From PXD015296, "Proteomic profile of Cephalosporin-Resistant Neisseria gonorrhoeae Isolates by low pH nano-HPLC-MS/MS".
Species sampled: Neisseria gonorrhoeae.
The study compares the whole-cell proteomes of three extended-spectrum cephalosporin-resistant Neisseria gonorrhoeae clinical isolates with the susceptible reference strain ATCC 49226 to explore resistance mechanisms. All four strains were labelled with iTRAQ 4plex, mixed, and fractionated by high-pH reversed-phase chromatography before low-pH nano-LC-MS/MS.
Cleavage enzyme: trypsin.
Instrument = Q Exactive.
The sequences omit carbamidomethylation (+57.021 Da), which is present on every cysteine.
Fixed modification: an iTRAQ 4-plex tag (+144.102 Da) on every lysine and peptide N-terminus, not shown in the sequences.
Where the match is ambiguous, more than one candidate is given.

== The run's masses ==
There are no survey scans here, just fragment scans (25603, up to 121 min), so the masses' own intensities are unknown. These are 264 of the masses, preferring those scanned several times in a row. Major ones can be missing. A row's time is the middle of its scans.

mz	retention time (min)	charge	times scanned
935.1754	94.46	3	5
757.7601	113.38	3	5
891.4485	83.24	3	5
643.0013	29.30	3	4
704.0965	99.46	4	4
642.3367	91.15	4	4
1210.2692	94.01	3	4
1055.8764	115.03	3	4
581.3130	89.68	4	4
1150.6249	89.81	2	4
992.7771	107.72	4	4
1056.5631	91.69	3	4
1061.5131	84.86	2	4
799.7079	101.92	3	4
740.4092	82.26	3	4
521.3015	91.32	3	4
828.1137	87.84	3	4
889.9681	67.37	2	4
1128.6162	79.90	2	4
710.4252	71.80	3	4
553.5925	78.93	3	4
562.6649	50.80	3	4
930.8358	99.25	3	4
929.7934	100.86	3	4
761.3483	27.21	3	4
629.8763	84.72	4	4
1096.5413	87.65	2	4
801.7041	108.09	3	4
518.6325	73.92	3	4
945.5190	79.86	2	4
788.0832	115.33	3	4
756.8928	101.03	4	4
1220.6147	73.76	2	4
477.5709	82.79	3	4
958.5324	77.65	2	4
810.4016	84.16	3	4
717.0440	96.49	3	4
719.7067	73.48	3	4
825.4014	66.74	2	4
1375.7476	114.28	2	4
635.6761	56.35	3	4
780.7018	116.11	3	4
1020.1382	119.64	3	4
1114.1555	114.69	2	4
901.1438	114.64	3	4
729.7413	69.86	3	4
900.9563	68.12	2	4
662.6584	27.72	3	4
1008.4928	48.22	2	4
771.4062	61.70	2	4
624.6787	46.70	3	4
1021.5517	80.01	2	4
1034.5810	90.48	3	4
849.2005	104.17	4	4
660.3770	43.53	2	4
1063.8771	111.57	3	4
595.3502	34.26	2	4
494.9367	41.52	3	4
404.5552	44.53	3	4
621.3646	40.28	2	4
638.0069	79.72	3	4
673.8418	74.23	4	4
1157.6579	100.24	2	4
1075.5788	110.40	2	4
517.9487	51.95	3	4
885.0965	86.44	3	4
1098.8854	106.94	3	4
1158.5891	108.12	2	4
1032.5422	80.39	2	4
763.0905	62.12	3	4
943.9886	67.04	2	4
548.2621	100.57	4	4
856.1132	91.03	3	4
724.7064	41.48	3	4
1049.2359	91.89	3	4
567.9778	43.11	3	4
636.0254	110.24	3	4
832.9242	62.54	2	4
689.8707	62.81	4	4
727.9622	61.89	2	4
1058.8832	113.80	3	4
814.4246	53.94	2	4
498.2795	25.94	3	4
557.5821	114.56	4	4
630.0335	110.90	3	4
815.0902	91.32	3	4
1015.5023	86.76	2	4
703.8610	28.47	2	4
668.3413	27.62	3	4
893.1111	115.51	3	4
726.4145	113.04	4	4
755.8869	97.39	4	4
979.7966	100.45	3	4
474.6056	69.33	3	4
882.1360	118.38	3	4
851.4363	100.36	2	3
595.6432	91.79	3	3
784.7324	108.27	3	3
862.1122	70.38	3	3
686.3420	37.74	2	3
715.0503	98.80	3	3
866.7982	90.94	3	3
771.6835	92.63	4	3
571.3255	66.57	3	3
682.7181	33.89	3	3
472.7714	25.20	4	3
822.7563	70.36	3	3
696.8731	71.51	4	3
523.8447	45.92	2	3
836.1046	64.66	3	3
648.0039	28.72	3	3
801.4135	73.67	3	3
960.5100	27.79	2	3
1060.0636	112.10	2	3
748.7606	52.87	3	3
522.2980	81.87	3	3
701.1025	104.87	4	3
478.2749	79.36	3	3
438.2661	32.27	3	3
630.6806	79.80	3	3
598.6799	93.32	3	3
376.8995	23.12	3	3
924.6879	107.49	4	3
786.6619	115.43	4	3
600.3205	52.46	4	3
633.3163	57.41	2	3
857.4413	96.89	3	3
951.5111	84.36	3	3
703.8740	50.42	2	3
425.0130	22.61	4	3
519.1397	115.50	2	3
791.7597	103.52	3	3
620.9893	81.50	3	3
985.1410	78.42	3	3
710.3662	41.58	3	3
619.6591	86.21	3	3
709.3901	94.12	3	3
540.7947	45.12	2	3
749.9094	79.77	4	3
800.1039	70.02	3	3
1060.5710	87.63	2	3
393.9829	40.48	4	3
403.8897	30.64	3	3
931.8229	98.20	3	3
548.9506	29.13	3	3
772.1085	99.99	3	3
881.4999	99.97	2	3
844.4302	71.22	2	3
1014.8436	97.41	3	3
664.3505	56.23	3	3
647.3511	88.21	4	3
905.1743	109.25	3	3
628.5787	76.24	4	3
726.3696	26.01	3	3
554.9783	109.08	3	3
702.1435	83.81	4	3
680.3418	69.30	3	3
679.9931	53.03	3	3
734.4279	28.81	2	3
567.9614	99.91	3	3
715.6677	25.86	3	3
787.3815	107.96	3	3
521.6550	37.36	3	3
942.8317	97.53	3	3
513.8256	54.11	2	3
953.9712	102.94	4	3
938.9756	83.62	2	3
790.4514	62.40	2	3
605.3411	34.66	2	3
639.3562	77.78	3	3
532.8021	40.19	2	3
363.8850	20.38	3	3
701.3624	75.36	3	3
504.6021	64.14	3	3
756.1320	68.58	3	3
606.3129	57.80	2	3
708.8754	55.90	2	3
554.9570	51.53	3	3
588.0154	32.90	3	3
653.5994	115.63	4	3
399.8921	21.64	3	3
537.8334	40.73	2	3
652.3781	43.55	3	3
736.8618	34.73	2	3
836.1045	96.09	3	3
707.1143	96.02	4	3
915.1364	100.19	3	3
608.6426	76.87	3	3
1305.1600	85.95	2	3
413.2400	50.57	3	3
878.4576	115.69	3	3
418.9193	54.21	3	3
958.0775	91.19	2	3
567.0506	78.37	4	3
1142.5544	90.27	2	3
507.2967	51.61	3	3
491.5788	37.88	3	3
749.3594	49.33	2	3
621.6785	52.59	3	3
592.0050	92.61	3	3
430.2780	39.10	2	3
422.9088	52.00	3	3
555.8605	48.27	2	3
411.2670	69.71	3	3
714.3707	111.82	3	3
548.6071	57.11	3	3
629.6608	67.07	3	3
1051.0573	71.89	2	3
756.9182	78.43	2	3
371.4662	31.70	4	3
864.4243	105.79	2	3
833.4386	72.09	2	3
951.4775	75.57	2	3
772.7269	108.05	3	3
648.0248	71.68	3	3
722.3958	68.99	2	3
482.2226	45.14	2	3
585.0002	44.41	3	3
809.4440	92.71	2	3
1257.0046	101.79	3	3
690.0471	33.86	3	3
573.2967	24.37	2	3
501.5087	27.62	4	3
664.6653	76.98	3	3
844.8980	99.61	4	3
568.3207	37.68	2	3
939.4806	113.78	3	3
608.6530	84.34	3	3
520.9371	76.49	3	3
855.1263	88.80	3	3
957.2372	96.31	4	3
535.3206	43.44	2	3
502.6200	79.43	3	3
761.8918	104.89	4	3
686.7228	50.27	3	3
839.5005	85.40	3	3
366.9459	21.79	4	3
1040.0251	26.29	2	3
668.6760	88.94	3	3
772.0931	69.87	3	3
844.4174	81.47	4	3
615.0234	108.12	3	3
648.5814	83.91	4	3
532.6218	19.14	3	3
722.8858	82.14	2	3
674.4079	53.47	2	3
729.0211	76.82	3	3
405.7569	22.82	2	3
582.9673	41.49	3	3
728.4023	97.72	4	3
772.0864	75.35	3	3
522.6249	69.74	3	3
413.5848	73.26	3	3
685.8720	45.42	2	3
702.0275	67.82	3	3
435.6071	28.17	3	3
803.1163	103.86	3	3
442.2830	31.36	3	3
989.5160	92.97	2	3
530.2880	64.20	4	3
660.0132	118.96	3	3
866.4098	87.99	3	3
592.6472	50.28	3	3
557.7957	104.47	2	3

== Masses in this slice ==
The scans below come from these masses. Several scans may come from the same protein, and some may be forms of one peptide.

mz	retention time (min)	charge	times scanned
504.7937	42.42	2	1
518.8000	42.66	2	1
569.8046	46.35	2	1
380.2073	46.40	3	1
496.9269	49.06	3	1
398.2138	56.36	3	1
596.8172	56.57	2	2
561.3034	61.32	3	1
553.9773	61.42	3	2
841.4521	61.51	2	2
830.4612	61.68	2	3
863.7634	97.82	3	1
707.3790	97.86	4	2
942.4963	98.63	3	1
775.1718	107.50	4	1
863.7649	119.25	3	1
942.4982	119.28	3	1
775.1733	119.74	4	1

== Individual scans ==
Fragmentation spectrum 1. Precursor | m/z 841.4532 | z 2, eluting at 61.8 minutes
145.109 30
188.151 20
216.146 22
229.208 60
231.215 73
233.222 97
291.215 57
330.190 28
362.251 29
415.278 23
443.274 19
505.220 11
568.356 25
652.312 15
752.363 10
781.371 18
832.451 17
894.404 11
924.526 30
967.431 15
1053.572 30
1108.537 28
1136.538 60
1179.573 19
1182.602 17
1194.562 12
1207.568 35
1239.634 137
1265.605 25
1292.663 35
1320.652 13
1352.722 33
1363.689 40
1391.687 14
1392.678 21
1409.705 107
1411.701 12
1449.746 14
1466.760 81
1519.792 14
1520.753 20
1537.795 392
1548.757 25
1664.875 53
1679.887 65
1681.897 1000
Proposed peptide: ANLGEENLEALAK + a sodium ion in place of a proton (+21.982 Da) (site open), high, 90%
From: Formate--tetrahydrofolate ligase (fhs, Q5FAG1)
Labelled peaks:
291.215	y1
362.251	y2
924.526	y7
1053.572	y8
1182.602	y9
1239.634	y10
1352.722	y11
1466.760	y12
216.146	b1
330.190	b2
443.274	b3
1136.538	b9
1207.568	b10
1320.652	b11
1391.687	b12
1449.746	y12-NH3
188.151	a1
415.278	a3
1108.537	a9
1179.573	a10
1292.663	a11
1363.689	a12
832.451	parent-H2O++
1681.897	parent
145.109	intact tag

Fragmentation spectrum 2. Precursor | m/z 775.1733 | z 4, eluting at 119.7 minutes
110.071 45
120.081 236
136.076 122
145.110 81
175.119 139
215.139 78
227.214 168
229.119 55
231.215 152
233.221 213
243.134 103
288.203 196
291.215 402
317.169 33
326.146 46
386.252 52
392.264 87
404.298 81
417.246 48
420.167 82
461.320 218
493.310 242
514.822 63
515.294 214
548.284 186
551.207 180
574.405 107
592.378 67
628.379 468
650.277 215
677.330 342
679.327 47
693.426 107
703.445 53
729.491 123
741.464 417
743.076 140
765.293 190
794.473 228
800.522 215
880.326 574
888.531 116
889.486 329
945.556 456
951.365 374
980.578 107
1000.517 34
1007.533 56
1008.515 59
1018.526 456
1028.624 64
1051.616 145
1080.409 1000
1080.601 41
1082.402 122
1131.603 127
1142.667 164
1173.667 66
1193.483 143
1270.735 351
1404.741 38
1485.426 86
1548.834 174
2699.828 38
Proposed peptide: KVVNAIDNQPNNFGFAYDVELGIK, high, 90%
From: Formate--tetrahydrofolate ligase (fhs, Q5FAG1)
Labelled peaks:
291.215	y1
404.298	y2
461.320	y3
574.405	y4
703.445	y5
1080.601	y8
729.491	b4
800.522	b5
1028.624	b7
514.822	b7++
1142.667	b8
1270.735	b9
326.146	int. PNN
120.081	imm(F)
136.076	imm(Y)
145.110	intact tag
Apparently also in the isolation window: CDMVDDAELLELVEMEIR (3+, m/z 775.37): y1 175.119, y2 288.203, y3 417.246, b2 420.167, y4 548.284, b3 551.207, b4 650.277, y5 677.330, b6 880.326, y7 889.486, b7 951.365, y8 1018.526, b8 1080.409, y9 1131.603

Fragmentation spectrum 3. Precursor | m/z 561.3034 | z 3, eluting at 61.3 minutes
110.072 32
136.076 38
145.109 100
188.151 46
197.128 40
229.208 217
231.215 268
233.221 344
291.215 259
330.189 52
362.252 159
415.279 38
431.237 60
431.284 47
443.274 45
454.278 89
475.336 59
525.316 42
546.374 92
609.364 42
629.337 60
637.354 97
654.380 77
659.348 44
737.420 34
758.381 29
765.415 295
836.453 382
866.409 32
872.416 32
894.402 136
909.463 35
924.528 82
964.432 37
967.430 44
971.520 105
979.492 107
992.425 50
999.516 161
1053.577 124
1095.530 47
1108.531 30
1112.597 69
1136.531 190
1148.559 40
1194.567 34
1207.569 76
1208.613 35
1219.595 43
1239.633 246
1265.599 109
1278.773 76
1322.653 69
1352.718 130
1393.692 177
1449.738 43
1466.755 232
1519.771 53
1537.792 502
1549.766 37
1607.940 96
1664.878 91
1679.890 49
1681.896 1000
The same neutral mass as scan 1, in a different charge state and at about the same time. The peaks in common include that scan's b10, y1, y2, y7, y8, y10, y11 and y12.
Proposed peptide: ANLGEENLEALAK with a sodium ion in place of a proton (+21.982 Da); the site is not settled, high, 90%
From: Formate--tetrahydrofolate ligase (fhs, Q5FAG1)
Labelled peaks:
291.215	y1
362.252	y2
475.336	y3
546.374	y4
924.528	y7
1053.577	y8
1239.633	y10
1352.718	y11
1466.755	y12
330.189	b2
443.274	b3
629.337	b5
758.381	b6
872.416	b7
1136.531	b9
1207.569	b10
1449.738	y12-NH3
188.151	a1
415.279	a3
1108.531	a9
1681.896	parent
145.109	intact tag

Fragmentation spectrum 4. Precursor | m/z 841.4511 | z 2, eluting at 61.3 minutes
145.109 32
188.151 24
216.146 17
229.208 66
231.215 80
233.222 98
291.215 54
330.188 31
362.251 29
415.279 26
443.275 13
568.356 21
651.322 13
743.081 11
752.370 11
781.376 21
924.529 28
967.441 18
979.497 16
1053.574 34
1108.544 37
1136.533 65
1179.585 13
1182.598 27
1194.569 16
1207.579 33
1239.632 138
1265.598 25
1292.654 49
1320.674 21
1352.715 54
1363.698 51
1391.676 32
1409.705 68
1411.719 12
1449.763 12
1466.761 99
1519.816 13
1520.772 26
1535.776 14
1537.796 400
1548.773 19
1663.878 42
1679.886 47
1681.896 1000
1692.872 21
Same neutral mass as scan 3, at another charge and at about the same time. Recurring here: that scan's b10, y1, y2, y7, y8, y10, y11 and y12.
Proposed peptide: ANLGEENLEALAK with a sodium ion in place of a proton (+21.982 Da); the site is not settled, high, 90%
From: Formate--tetrahydrofolate ligase (fhs, Q5FAG1)
Labelled peaks:
291.215	y1
362.251	y2
924.529	y7
1053.574	y8
1182.598	y9
1239.632	y10
1352.715	y11
1466.761	y12
216.146	b1
330.188	b2
443.275	b3
1136.533	b9
1207.579	b10
1320.674	b11
1391.676	b12
188.151	a1
415.279	a3
1108.544	a9
1292.654	a11
1363.698	a12
1681.896	parent
145.109	intact tag

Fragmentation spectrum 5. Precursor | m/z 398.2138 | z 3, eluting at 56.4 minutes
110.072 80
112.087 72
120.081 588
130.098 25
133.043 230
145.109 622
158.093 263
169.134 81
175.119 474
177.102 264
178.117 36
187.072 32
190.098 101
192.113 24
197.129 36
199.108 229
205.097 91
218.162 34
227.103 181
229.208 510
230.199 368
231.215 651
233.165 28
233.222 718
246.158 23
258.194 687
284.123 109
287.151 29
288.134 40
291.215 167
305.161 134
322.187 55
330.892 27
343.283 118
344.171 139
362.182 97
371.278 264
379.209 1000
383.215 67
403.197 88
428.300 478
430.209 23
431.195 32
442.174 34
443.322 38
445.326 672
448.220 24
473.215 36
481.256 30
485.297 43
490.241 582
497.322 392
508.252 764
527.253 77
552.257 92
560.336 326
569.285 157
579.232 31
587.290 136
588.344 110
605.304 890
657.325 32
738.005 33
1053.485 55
Proposed peptide: LLGCPEGFR, very high, 99%
From: Formate--tetrahydrofolate ligase (fhs, Q5FAG1)
Labelled peaks:
175.119	y1
322.187	y2
379.209	y3
508.252	y4
605.304	y5
258.194	b1
371.278	b2
428.300	b3
158.093	y1-NH3
305.161	y2-NH3
362.182	y3-NH3
490.241	y4-H2O
587.290	y5-H2O
230.199	a1
343.283	a2
177.102	int. GF-CO
187.072	int. EG
199.108	int. PE-CO
205.097	int. GF
227.103	int. PE
284.123	int. PEG
431.195	int. PEGF
112.087	imm(R-NH3)
120.081	imm(F)
133.043	imm(C(cam))
145.109	intact tag

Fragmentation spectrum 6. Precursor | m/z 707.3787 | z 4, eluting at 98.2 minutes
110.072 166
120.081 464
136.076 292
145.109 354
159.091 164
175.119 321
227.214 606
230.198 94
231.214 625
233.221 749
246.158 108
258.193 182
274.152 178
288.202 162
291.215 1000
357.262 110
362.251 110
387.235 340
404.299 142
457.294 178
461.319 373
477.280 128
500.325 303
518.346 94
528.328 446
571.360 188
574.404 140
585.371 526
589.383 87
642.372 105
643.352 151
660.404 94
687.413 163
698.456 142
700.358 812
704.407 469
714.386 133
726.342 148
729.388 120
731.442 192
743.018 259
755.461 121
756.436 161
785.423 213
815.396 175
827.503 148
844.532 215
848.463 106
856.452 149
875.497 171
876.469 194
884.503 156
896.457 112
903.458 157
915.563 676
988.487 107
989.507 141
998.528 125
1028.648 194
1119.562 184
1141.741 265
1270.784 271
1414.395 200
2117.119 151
Proposed peptide: VVNAIDNQPNNFGFAYDVELGIK selected as M+1, high, 85%
From: Formate--tetrahydrofolate ligase (fhs, Q5FAG1)
Labelled peaks:
291.215	y1
404.299	y2
461.319	y3
574.404	y4
457.294	b3
528.328	b4
756.436	b6
998.528	b8
120.081	imm(F)
136.076	imm(Y)
145.109	intact tag

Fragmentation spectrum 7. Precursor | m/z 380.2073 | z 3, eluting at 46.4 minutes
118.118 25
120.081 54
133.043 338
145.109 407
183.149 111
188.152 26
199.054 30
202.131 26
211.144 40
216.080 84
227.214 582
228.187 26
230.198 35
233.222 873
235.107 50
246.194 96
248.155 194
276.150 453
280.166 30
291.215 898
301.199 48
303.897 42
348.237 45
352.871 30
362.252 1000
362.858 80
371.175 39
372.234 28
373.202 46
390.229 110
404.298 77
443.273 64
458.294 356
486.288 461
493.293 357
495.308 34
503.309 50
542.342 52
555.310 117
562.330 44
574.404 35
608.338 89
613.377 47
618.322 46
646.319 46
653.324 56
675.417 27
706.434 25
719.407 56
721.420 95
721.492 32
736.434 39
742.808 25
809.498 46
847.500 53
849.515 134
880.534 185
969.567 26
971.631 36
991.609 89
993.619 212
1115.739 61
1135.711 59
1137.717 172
Proposed peptide: MPICMAK, very high, 99%
From: Formate--tetrahydrofolate ligase (fhs, Q5FAG1)
Labelled peaks:
291.215	y1
362.252	y2
493.293	y3
653.324	y4
276.150	b1
373.202	b2
486.288	b3
646.319	b4
248.155	a1
458.294	a3
618.322	a4
183.149	int. PI-CO
211.144	int. PI
371.175	int. PIC
133.043	imm(C(cam))
145.109	intact tag

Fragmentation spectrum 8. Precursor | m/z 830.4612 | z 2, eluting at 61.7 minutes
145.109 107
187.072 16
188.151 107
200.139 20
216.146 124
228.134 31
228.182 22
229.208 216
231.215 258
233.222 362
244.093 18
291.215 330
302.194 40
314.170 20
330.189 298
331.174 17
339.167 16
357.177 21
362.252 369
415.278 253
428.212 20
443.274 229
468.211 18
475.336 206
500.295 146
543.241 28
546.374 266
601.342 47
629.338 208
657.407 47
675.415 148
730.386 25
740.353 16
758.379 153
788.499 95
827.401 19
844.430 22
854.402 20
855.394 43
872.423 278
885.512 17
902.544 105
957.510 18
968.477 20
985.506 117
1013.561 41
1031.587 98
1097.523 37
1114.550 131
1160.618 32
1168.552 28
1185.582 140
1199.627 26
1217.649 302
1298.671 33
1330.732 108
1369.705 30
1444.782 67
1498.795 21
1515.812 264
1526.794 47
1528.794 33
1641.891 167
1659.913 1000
Against scan 4, the neutral mass is about 21.98 Da lighter. The peaks in common include scan 4's b1, b2, b3, y1 and y2. Moved by the same mass: scan 4's b9 to 1114.550, b10 to 1185.582, b11 to 1298.671, b12 to 1369.705, y7 to 902.544.
Proposed peptide: ANLGEENLEALAK, very high, 99%
From: Formate--tetrahydrofolate ligase (fhs, Q5FAG1)
Labelled peaks:
291.215	y1
362.252	y2
475.336	y3
546.374	y4
675.415	y5
788.499	y6
902.544	y7
1031.587	y8
1160.618	y9
1217.649	y10
1330.732	y11
1444.782	y12
216.146	b1
330.189	b2
443.274	b3
500.295	b4
629.338	b5
758.379	b6
872.423	b7
985.506	b8
1114.550	b9
1185.582	b10
1298.671	b11
1369.705	b12
657.407	y5-H2O
885.512	y7-NH3
855.394	b7-NH3
968.477	b8-NH3
1097.523	b9-NH3
1168.552	b10-NH3
188.151	a1
302.194	a2
415.278	a3
601.342	a5
730.386	a6
844.430	a7
957.510	a8
1659.913	parent
187.072	int. GE
200.139	int. NL-CO
228.134	int. NL
244.093	int. EN
314.170	int. LEA
339.167	int. ENL-H2O
357.177	int. ENL
428.212	int. NLEA
145.109	intact tag

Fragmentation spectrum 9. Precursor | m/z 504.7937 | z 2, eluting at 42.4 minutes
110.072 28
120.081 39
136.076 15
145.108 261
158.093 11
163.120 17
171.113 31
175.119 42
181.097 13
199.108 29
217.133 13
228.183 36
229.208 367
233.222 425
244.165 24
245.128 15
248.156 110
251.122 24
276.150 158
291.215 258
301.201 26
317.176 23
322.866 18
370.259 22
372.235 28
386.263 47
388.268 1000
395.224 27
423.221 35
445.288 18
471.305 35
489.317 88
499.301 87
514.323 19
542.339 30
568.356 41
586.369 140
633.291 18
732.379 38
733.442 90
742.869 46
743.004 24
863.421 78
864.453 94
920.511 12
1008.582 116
Proposed peptide: no confident match

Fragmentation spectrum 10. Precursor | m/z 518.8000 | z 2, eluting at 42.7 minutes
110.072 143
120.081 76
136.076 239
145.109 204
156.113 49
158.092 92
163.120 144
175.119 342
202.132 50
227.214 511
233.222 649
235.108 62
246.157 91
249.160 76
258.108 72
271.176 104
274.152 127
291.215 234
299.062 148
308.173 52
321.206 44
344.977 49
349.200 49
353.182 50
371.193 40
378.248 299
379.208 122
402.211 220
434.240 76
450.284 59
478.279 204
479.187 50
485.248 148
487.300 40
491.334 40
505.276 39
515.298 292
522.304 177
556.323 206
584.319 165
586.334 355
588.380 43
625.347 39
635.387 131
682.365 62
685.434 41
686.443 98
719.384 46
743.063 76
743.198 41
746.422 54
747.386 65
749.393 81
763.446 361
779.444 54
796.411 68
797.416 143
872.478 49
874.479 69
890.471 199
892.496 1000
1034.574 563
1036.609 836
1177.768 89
Proposed peptide: EQIAYLR, very high, 99%
From: Nucleotide-binding protein NGO_0315 (NGO_0315, Q5F9S5)
Labelled peaks:
175.119	y1
522.304	y4
635.387	y5
763.446	y6
274.152	b1
402.211	b2
515.298	b3
586.334	b4
749.393	b5
158.092	y1-NH3
271.176	y2-NH3
434.240	y3-NH3
505.276	y4-NH3
746.422	y6-NH3
246.157	a1
487.300	a3
136.076	imm(Y)
145.109	intact tag
Apparently also in the isolation window: YAVFGNPAAHSK (3+, m/z 517.28): y1 291.215, y2 378.248, b2 379.208, b3 478.279, b4 625.347, b5 682.365, b6 796.411

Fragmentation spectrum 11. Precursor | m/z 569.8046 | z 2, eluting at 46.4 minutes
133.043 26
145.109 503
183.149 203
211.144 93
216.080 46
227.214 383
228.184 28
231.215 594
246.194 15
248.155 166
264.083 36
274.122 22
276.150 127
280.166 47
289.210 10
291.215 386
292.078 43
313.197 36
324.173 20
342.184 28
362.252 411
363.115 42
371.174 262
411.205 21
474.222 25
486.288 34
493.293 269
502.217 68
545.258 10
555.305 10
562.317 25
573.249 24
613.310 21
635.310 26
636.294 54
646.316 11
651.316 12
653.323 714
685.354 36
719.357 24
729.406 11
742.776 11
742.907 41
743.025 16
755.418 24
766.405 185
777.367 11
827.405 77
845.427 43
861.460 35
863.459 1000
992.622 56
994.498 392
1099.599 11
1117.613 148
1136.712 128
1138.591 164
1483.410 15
The same neutral mass as scan 7, at another charge and at about the same time. The peaks in common include that scan's b1, b3, b4, y1, y2, y3 and y4.
Proposed peptide: MPICMAK, very high, 99%
From: Formate--tetrahydrofolate ligase (fhs, Q5FAG1)
Labelled peaks:
291.215	y1
362.252	y2
493.293	y3
653.323	y4
766.405	y5
863.459	y6
276.150	b1
486.288	b3
646.316	b4
635.310	y4-H2O
636.294	y4-NH3
248.155	a1
183.149	int. PI-CO
211.144	int. PI
264.083	int. CM-CO
274.122	int. IC
292.078	int. CM
363.115	int. CMA
371.174	int. PIC
502.217	int. PICM
573.249	int. PICMA
133.043	imm(C(cam))
145.109	intact tag

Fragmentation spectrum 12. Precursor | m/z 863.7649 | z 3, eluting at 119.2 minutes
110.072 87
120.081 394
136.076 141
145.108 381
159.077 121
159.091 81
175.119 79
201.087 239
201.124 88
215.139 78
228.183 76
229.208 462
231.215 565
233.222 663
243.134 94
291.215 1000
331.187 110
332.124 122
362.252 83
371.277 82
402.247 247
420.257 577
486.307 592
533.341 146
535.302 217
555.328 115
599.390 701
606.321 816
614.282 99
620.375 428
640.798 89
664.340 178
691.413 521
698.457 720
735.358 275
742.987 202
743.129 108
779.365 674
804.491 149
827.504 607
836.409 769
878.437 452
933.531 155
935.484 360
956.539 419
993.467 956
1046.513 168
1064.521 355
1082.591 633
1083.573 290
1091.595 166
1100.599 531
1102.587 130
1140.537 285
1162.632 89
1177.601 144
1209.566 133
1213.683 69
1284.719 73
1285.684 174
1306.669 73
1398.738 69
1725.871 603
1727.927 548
Proposed peptide: VYGAEDVDFSAEASAEIASLEK, very high, 99%
From: Formate--tetrahydrofolate ligase (fhs, Q5FAG1)
Labelled peaks:
291.215	y1
420.257	y2
533.341	y3
620.375	y4
691.413	y5
804.491	y6
933.531	y7
1091.595	y9
1162.632	y10
535.302	b4
664.340	b5
779.365	b6
878.437	b7
993.467	b8
1140.537	b9
402.247	y2-H2O
1209.566	b10-H2O
120.081	imm(F)
136.076	imm(Y)
145.108	intact tag
Apparently also in the isolation window: LIDLVEESGIAEIEVTEGEEK (3+, m/z 864.13): b2 371.277, b3 486.307, b4 599.390, y4 606.321, b5 698.457, b6 827.504, y6 836.409, y7 935.484, b7 956.539, y8 1064.521, b9 1100.599, y9 1177.601, b10 1213.683, b11 1284.719

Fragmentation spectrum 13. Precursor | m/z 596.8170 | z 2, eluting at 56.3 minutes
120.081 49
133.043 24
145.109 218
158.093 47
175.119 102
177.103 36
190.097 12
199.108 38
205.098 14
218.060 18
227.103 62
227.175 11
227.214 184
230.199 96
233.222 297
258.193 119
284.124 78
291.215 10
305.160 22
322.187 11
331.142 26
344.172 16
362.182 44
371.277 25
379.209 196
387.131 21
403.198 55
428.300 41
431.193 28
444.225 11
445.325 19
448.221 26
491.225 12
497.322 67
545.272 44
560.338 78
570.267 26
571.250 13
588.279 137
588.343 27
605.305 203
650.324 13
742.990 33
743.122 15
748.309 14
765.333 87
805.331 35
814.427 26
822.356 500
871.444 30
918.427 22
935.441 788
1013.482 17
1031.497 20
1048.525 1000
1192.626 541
The same neutral mass as scan 5, at another charge and at about the same time. The peaks in common include scan 5's b1, b2, b3, y1, y2, y3 and y5.
Proposed peptide: LLGCPEGFR, very high, 99%
From: Formate--tetrahydrofolate ligase (fhs, Q5FAG1)
Labelled peaks:
175.119	y1
322.187	y2
379.209	y3
605.305	y5
765.333	y6
822.356	y7
935.441	y8
258.193	b1
371.277	b2
428.300	b3
814.427	b6
871.444	b7
158.093	y1-NH3
305.160	y2-NH3
362.182	y3-NH3
491.225	y4-NH3
588.279	y5-NH3
748.309	y6-NH3
805.331	y7-NH3
230.199	a1
1192.626	parent
177.103	int. GF-CO
199.108	int. PE-CO
205.098	int. GF
218.060	int. GC
227.103	int. PE
284.124	int. PEG
331.142	int. LGC
387.131	int. CPE
431.193	int. PEGF
120.081	imm(F)
133.043	imm(C(cam))
145.109	intact tag

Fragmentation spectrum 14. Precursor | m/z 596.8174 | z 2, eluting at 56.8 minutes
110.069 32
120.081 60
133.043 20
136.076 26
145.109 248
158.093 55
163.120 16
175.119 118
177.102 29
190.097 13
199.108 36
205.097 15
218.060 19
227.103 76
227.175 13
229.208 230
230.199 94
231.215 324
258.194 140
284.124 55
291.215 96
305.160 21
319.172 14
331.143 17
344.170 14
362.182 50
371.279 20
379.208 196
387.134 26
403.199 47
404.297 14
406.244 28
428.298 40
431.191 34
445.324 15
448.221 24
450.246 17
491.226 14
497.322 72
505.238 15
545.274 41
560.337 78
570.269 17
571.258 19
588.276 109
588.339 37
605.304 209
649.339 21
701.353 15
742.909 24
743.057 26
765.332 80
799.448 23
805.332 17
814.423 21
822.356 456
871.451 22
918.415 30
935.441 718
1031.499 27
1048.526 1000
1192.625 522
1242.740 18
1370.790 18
The same neutral mass as scan 5, in a different charge state and at about the same time. Recurring here: scan 5's b1, b2, b3, y1, y3 and y5.
Proposed peptide: LLGCPEGFR, very high, 99%
From: Formate--tetrahydrofolate ligase (fhs, Q5FAG1)
Labelled peaks:
175.119	y1
379.208	y3
605.304	y5
765.332	y6
822.356	y7
935.441	y8
258.194	b1
371.279	b2
428.298	b3
814.423	b6
871.451	b7
158.093	y1-NH3
305.160	y2-NH3
362.182	y3-NH3
491.226	y4-NH3
588.276	y5-NH3
805.332	y7-NH3
918.415	y8-NH3
230.199	a1
1192.625	parent
177.102	int. GF-CO
199.108	int. PE-CO
205.097	int. GF
218.060	int. GC
227.103	int. PE
284.124	int. PEG
331.143	int. LGC
387.134	int. CPE
431.191	int. PEGF
120.081	imm(F)
133.043	imm(C(cam))
145.109	intact tag

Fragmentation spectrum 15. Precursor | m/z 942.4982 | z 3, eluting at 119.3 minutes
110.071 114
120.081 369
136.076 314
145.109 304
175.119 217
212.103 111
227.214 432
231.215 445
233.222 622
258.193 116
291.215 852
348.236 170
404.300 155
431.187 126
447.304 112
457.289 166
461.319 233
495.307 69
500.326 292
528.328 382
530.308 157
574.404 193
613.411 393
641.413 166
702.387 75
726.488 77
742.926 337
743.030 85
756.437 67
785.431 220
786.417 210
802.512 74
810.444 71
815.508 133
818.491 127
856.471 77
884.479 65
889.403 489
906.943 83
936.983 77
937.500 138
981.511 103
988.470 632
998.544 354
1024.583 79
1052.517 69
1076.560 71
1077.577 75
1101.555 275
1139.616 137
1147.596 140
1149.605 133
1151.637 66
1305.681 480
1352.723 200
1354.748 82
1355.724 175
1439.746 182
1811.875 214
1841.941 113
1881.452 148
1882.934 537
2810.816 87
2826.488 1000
Relative to scan 2, this peptide measures about 272.19 Da lighter. Shared peaks include that scan's y1, y2, y3 and y4. Shifted by that mass: that scan's b4 to 457.289 (b3 here), b5 to 528.328 (b4 here), b7 to 756.437 (b6 here), b9 to 998.544 (b8 here).
Proposed peptide: VVNAIDNQPNNFGFAYDVELGIK, very high, 99%
From: Formate--tetrahydrofolate ligase (fhs, Q5FAG1)
Labelled peaks:
291.215	y1
404.300	y2
461.319	y3
574.404	y4
802.512	y6
1151.637	y9
1355.724	y11
457.289	b3
528.328	b4
641.413	b5
756.437	b6
998.544	b8
981.511	b8-NH3
1077.577	b9-H2O
1305.681	b11-H2O
613.411	a5
120.081	imm(F)
136.076	imm(Y)
145.109	intact tag

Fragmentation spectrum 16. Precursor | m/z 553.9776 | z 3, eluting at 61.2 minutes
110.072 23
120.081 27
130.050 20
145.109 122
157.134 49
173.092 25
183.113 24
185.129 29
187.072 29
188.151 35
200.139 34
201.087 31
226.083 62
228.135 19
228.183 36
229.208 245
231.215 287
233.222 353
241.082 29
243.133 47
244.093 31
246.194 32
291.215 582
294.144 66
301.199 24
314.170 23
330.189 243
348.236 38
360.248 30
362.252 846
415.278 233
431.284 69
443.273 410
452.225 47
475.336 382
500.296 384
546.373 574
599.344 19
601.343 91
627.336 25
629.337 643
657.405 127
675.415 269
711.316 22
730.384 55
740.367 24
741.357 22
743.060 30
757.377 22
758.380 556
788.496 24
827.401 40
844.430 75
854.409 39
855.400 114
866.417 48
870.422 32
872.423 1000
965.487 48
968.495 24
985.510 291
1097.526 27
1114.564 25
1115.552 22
Same neutral mass as scan 8, at another charge. Shared peaks include that scan's b7, b8, y1, y2, y3, y4, y5 and y6.
Proposed peptide: ANLGEENLEALAK, very high, 99%
From: Formate--tetrahydrofolate ligase (fhs, Q5FAG1)
Labelled peaks:
291.215	y1
362.252	y2
475.336	y3
546.373	y4
675.415	y5
788.496	y6
330.189	b2
443.273	b3
500.296	b4
629.337	b5
758.380	b6
872.423	b7
985.510	b8
657.405	y5-H2O
740.367	b6-H2O
741.357	b6-NH3
854.409	b7-H2O
855.400	b7-NH3
1097.526	b9-NH3
188.151	a1
415.278	a3
601.343	a5
730.384	a6
844.430	a7
157.134	int. AL-CO
173.092	int. EA-CO
185.129	int. AL
187.072	int. GE
200.139	int. NL-CO
201.087	int. EA
226.083	int. EN-H2O
228.135	int. NL
243.133	int. LE
244.093	int. EN
314.170	int. LEA
145.109	intact tag

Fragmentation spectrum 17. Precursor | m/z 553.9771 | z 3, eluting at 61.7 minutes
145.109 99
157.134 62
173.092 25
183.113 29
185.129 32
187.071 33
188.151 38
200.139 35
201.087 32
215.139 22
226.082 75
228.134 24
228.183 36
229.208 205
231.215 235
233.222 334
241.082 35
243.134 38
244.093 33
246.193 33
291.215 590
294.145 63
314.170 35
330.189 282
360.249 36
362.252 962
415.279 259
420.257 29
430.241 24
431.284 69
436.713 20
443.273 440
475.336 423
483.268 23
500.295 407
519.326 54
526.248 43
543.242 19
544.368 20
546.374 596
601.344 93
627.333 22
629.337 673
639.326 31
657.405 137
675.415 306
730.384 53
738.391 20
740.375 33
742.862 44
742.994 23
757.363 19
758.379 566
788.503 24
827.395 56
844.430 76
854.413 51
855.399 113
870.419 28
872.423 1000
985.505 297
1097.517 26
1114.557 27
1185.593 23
Same precursor as scan 16. Recurring here: that scan's b7, b8, y1, y2, y3, y4, y5 and y6.
Proposed peptide: ANLGEENLEALAK, very high, 99%
From: Formate--tetrahydrofolate ligase (fhs, Q5FAG1)
Labelled peaks:
291.215	y1
362.252	y2
475.336	y3
546.374	y4
675.415	y5
788.503	y6
330.189	b2
443.273	b3
500.295	b4
629.337	b5
758.379	b6
872.423	b7
985.505	b8
1114.557	b9
1185.593	b10
657.405	y5-H2O
483.268	b4-NH3
740.375	b6-H2O
854.413	b7-H2O
855.399	b7-NH3
1097.517	b9-NH3
188.151	a1
415.279	a3
601.344	a5
730.384	a6
844.430	a7
157.134	int. AL-CO
173.092	int. EA-CO
185.129	int. AL
187.071	int. GE
200.139	int. NL-CO
201.087	int. EA
215.139	int. LE-CO
226.082	int. EN-H2O
228.134	int. NL
243.134	int. LE
244.093	int. EN
314.170	int. LEA
145.109	intact tag

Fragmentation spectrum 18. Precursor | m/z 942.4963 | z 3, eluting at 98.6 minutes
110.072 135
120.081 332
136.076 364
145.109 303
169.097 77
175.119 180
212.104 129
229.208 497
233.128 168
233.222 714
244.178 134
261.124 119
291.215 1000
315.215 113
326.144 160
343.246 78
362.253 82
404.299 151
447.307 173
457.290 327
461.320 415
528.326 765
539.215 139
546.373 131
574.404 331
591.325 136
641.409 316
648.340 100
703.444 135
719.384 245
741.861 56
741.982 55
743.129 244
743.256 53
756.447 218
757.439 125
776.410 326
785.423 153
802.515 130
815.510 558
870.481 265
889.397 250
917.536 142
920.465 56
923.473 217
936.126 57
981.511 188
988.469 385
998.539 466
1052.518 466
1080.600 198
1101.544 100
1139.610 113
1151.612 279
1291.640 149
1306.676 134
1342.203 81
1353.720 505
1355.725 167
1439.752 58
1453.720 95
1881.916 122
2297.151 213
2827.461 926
Same precursor as scan 15, but 21 min earlier. Recurring here: that scan's b5, b8, y1, y2, y3, y4, y6 and y11.
Proposed peptide: VVNAIDNQPNNFGFAYDVELGIK, very high, 99%
From: Formate--tetrahydrofolate ligase (fhs, Q5FAG1)
Labelled peaks:
291.215	y1
404.299	y2
461.320	y3
574.404	y4
703.444	y5
802.515	y6
917.536	y7
1080.600	y8
1355.725	y11
244.178	b1
343.246	b2
457.290	b3
528.326	b4
641.409	b5
870.481	b7
998.539	b8
981.511	b8-NH3
1453.720	b12-NH3
212.104	int. PN
326.144	int. PNN
120.081	imm(F)
136.076	imm(Y)
145.109	intact tag

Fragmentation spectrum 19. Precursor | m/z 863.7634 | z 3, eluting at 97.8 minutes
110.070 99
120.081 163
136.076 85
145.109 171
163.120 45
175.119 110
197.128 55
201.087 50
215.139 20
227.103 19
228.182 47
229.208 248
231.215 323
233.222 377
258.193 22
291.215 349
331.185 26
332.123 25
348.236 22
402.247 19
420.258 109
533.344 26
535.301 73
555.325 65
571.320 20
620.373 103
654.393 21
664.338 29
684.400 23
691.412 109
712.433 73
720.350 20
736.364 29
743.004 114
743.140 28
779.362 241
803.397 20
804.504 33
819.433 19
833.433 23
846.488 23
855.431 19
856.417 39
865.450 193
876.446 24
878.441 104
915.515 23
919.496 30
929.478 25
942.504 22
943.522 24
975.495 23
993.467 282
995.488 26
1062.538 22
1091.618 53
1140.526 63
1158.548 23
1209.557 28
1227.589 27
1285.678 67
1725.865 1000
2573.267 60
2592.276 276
The same precursor as scan 12, but 21 min earlier. Recurring here: that scan's b9, y1, y2, y3, y4, y5, y6 and y9.
Proposed peptide: VYGAEDVDFSAEASAEIASLEK, very high, 99%
From: Formate--tetrahydrofolate ligase (fhs, Q5FAG1)
Labelled peaks:
291.215	y1
420.258	y2
533.344	y3
620.373	y4
691.412	y5
804.504	y6
1091.618	y9
856.417	y15++
535.301	b4
664.338	b5
779.362	b6
878.441	b7
993.467	b8
1140.526	b9
402.247	y2-H2O
915.515	y7-H2O
1209.557	b10-H2O
120.081	imm(F)
136.076	imm(Y)
145.109	intact tag

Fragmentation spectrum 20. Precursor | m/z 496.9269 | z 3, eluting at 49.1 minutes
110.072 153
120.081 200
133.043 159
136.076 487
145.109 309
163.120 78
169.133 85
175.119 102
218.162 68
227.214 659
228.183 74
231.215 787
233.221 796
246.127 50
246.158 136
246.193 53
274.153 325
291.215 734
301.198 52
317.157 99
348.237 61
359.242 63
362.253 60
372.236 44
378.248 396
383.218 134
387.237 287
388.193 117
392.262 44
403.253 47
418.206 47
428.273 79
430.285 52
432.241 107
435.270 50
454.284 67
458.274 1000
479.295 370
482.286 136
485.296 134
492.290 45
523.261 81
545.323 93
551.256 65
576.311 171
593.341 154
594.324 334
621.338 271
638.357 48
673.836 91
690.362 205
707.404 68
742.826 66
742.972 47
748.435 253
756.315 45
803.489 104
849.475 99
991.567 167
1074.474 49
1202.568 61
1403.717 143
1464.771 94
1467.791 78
Proposed peptide: EIAYCIDTSK selected as M+1, very high, 99%
From: Nucleotide-binding protein NGO_0315 (NGO_0315, Q5F9S5)
Labelled peaks:
291.215	y1
378.248	y2
479.295	y3
594.324	y4
707.404	y5
274.153	b1
387.237	b2
458.274	b3
621.338	b4
576.311	y4-H2O
246.158	a1
359.242	a2
593.341	a4
133.043	imm(C(cam))
136.076	imm(Y)
145.109	intact tag

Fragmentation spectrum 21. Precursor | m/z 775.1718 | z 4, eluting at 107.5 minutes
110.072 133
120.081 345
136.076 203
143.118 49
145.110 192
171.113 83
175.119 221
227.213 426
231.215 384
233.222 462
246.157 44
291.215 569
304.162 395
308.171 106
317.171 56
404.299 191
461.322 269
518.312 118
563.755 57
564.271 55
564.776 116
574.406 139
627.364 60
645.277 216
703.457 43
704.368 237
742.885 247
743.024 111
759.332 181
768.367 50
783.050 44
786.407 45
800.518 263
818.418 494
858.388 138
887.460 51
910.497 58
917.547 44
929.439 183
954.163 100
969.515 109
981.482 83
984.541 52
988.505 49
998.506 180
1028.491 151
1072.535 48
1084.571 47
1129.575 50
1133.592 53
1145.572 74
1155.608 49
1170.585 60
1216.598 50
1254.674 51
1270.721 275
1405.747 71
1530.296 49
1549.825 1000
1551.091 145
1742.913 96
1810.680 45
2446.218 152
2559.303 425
The same precursor as scan 2, but 12 min earlier. Shared peaks include that scan's b5, b9, y1, y2, y3, y4 and y5.
Proposed peptide: KVVNAIDNQPNNFGFAYDVELGIK, high, 90%
From: Formate--tetrahydrofolate ligase (fhs, Q5FAG1)
Labelled peaks:
291.215	y1
404.299	y2
461.322	y3
574.406	y4
703.457	y5
917.547	y7
800.518	b5
1270.721	b9
1742.913	b13
742.885	y12-H2O++
969.515	y16-H2O++
627.364	b9-NH3++
120.081	imm(F)
136.076	imm(Y)
145.110	intact tag

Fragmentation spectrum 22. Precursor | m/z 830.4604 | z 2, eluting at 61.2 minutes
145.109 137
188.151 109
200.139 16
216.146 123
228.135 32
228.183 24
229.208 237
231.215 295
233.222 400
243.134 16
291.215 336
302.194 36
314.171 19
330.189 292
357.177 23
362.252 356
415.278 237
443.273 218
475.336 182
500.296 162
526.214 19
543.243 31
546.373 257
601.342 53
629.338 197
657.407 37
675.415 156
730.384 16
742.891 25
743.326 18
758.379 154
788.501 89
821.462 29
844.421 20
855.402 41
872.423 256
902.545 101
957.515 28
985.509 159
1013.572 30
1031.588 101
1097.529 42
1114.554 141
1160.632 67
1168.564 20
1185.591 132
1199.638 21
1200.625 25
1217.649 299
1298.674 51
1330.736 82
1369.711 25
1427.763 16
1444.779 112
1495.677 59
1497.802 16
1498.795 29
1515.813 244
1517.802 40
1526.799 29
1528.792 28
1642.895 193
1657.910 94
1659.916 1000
Same precursor as scan 8. Recurring here: that scan's y5, y6, y7, y8, y9, y10, y11 and y12.
Proposed peptide: ANLGEENLEALAK, very high, 99%
From: Formate--tetrahydrofolate ligase (fhs, Q5FAG1)
Labelled peaks:
291.215	y1
362.252	y2
475.336	y3
546.373	y4
675.415	y5
788.501	y6
902.545	y7
1031.588	y8
1160.632	y9
1217.649	y10
1330.736	y11
1444.779	y12
216.146	b1
330.189	b2
443.273	b3
500.296	b4
629.338	b5
758.379	b6
872.423	b7
985.509	b8
1114.554	b9
1185.591	b10
1298.674	b11
1369.711	b12
657.407	y5-H2O
1013.572	y8-H2O
1199.638	y10-H2O
1200.625	y10-NH3
1427.763	y12-NH3
855.402	b7-NH3
1097.529	b9-NH3
1168.564	b10-NH3
188.151	a1
302.194	a2
415.278	a3
601.342	a5
730.384	a6
957.515	a8
821.462	parent-H2O++
1659.916	parent
200.139	int. NL-CO
228.135	int. NL
243.134	int. LE
314.171	int. LEA
357.177	int. ENL
145.109	intact tag

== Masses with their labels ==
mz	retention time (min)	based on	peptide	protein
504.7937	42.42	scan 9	unlabelled	-
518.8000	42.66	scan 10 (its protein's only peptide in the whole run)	EQIAYLR	NGO_0315 (rests on one peptide)
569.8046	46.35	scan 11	MPICMAK	fhs
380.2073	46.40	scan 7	MPICMAK	fhs
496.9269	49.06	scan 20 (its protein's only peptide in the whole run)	EIAYCIDTSK selected as M+1	NGO_0315 (rests on one peptide)
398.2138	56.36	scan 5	LLGCPEGFR	fhs
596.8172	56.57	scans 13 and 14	LLGCPEGFR	fhs
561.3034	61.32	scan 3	ANLGEENLEALAK, carrying a sodium ion in place of a proton (+21.982 Da) at an undetermined site	fhs
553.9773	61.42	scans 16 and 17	ANLGEENLEALAK	fhs
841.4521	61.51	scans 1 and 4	ANLGEENLEALAK with a sodium ion in place of a proton (+21.982 Da); the site is not settled	fhs
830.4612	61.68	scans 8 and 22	ANLGEENLEALAK	fhs
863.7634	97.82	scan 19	VYGAEDVDFSAEASAEIASLEK	fhs
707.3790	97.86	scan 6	VVNAIDNQPNNFGFAYDVELGIK selected as M+1	fhs
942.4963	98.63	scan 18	VVNAIDNQPNNFGFAYDVELGIK	fhs
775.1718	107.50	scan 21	KVVNAIDNQPNNFGFAYDVELGIK	fhs
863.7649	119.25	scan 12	VYGAEDVDFSAEASAEIASLEK	fhs
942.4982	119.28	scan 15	VVNAIDNQPNNFGFAYDVELGIK	fhs
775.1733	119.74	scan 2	KVVNAIDNQPNNFGFAYDVELGIK	fhs

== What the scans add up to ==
- Scans 1, 2, 3, 4, 5, 6, 7, 8, 11, 12, 13, 14, 15, 16, 17, 18, 19, 21 and 22: 6 peptides of Formate--tetrahydrofolate ligase (fhs, Q5FAG1). These scans cover residues 344-356, 424-447, 457-478, 484-490 and 501-509 of its 558 residues.
- Scans 10 and 20: 2 peptides of Nucleotide-binding protein NGO_0315 (NGO_0315, Q5F9S5). These scans cover residues 70-76 and 130-139 of its 284 residues.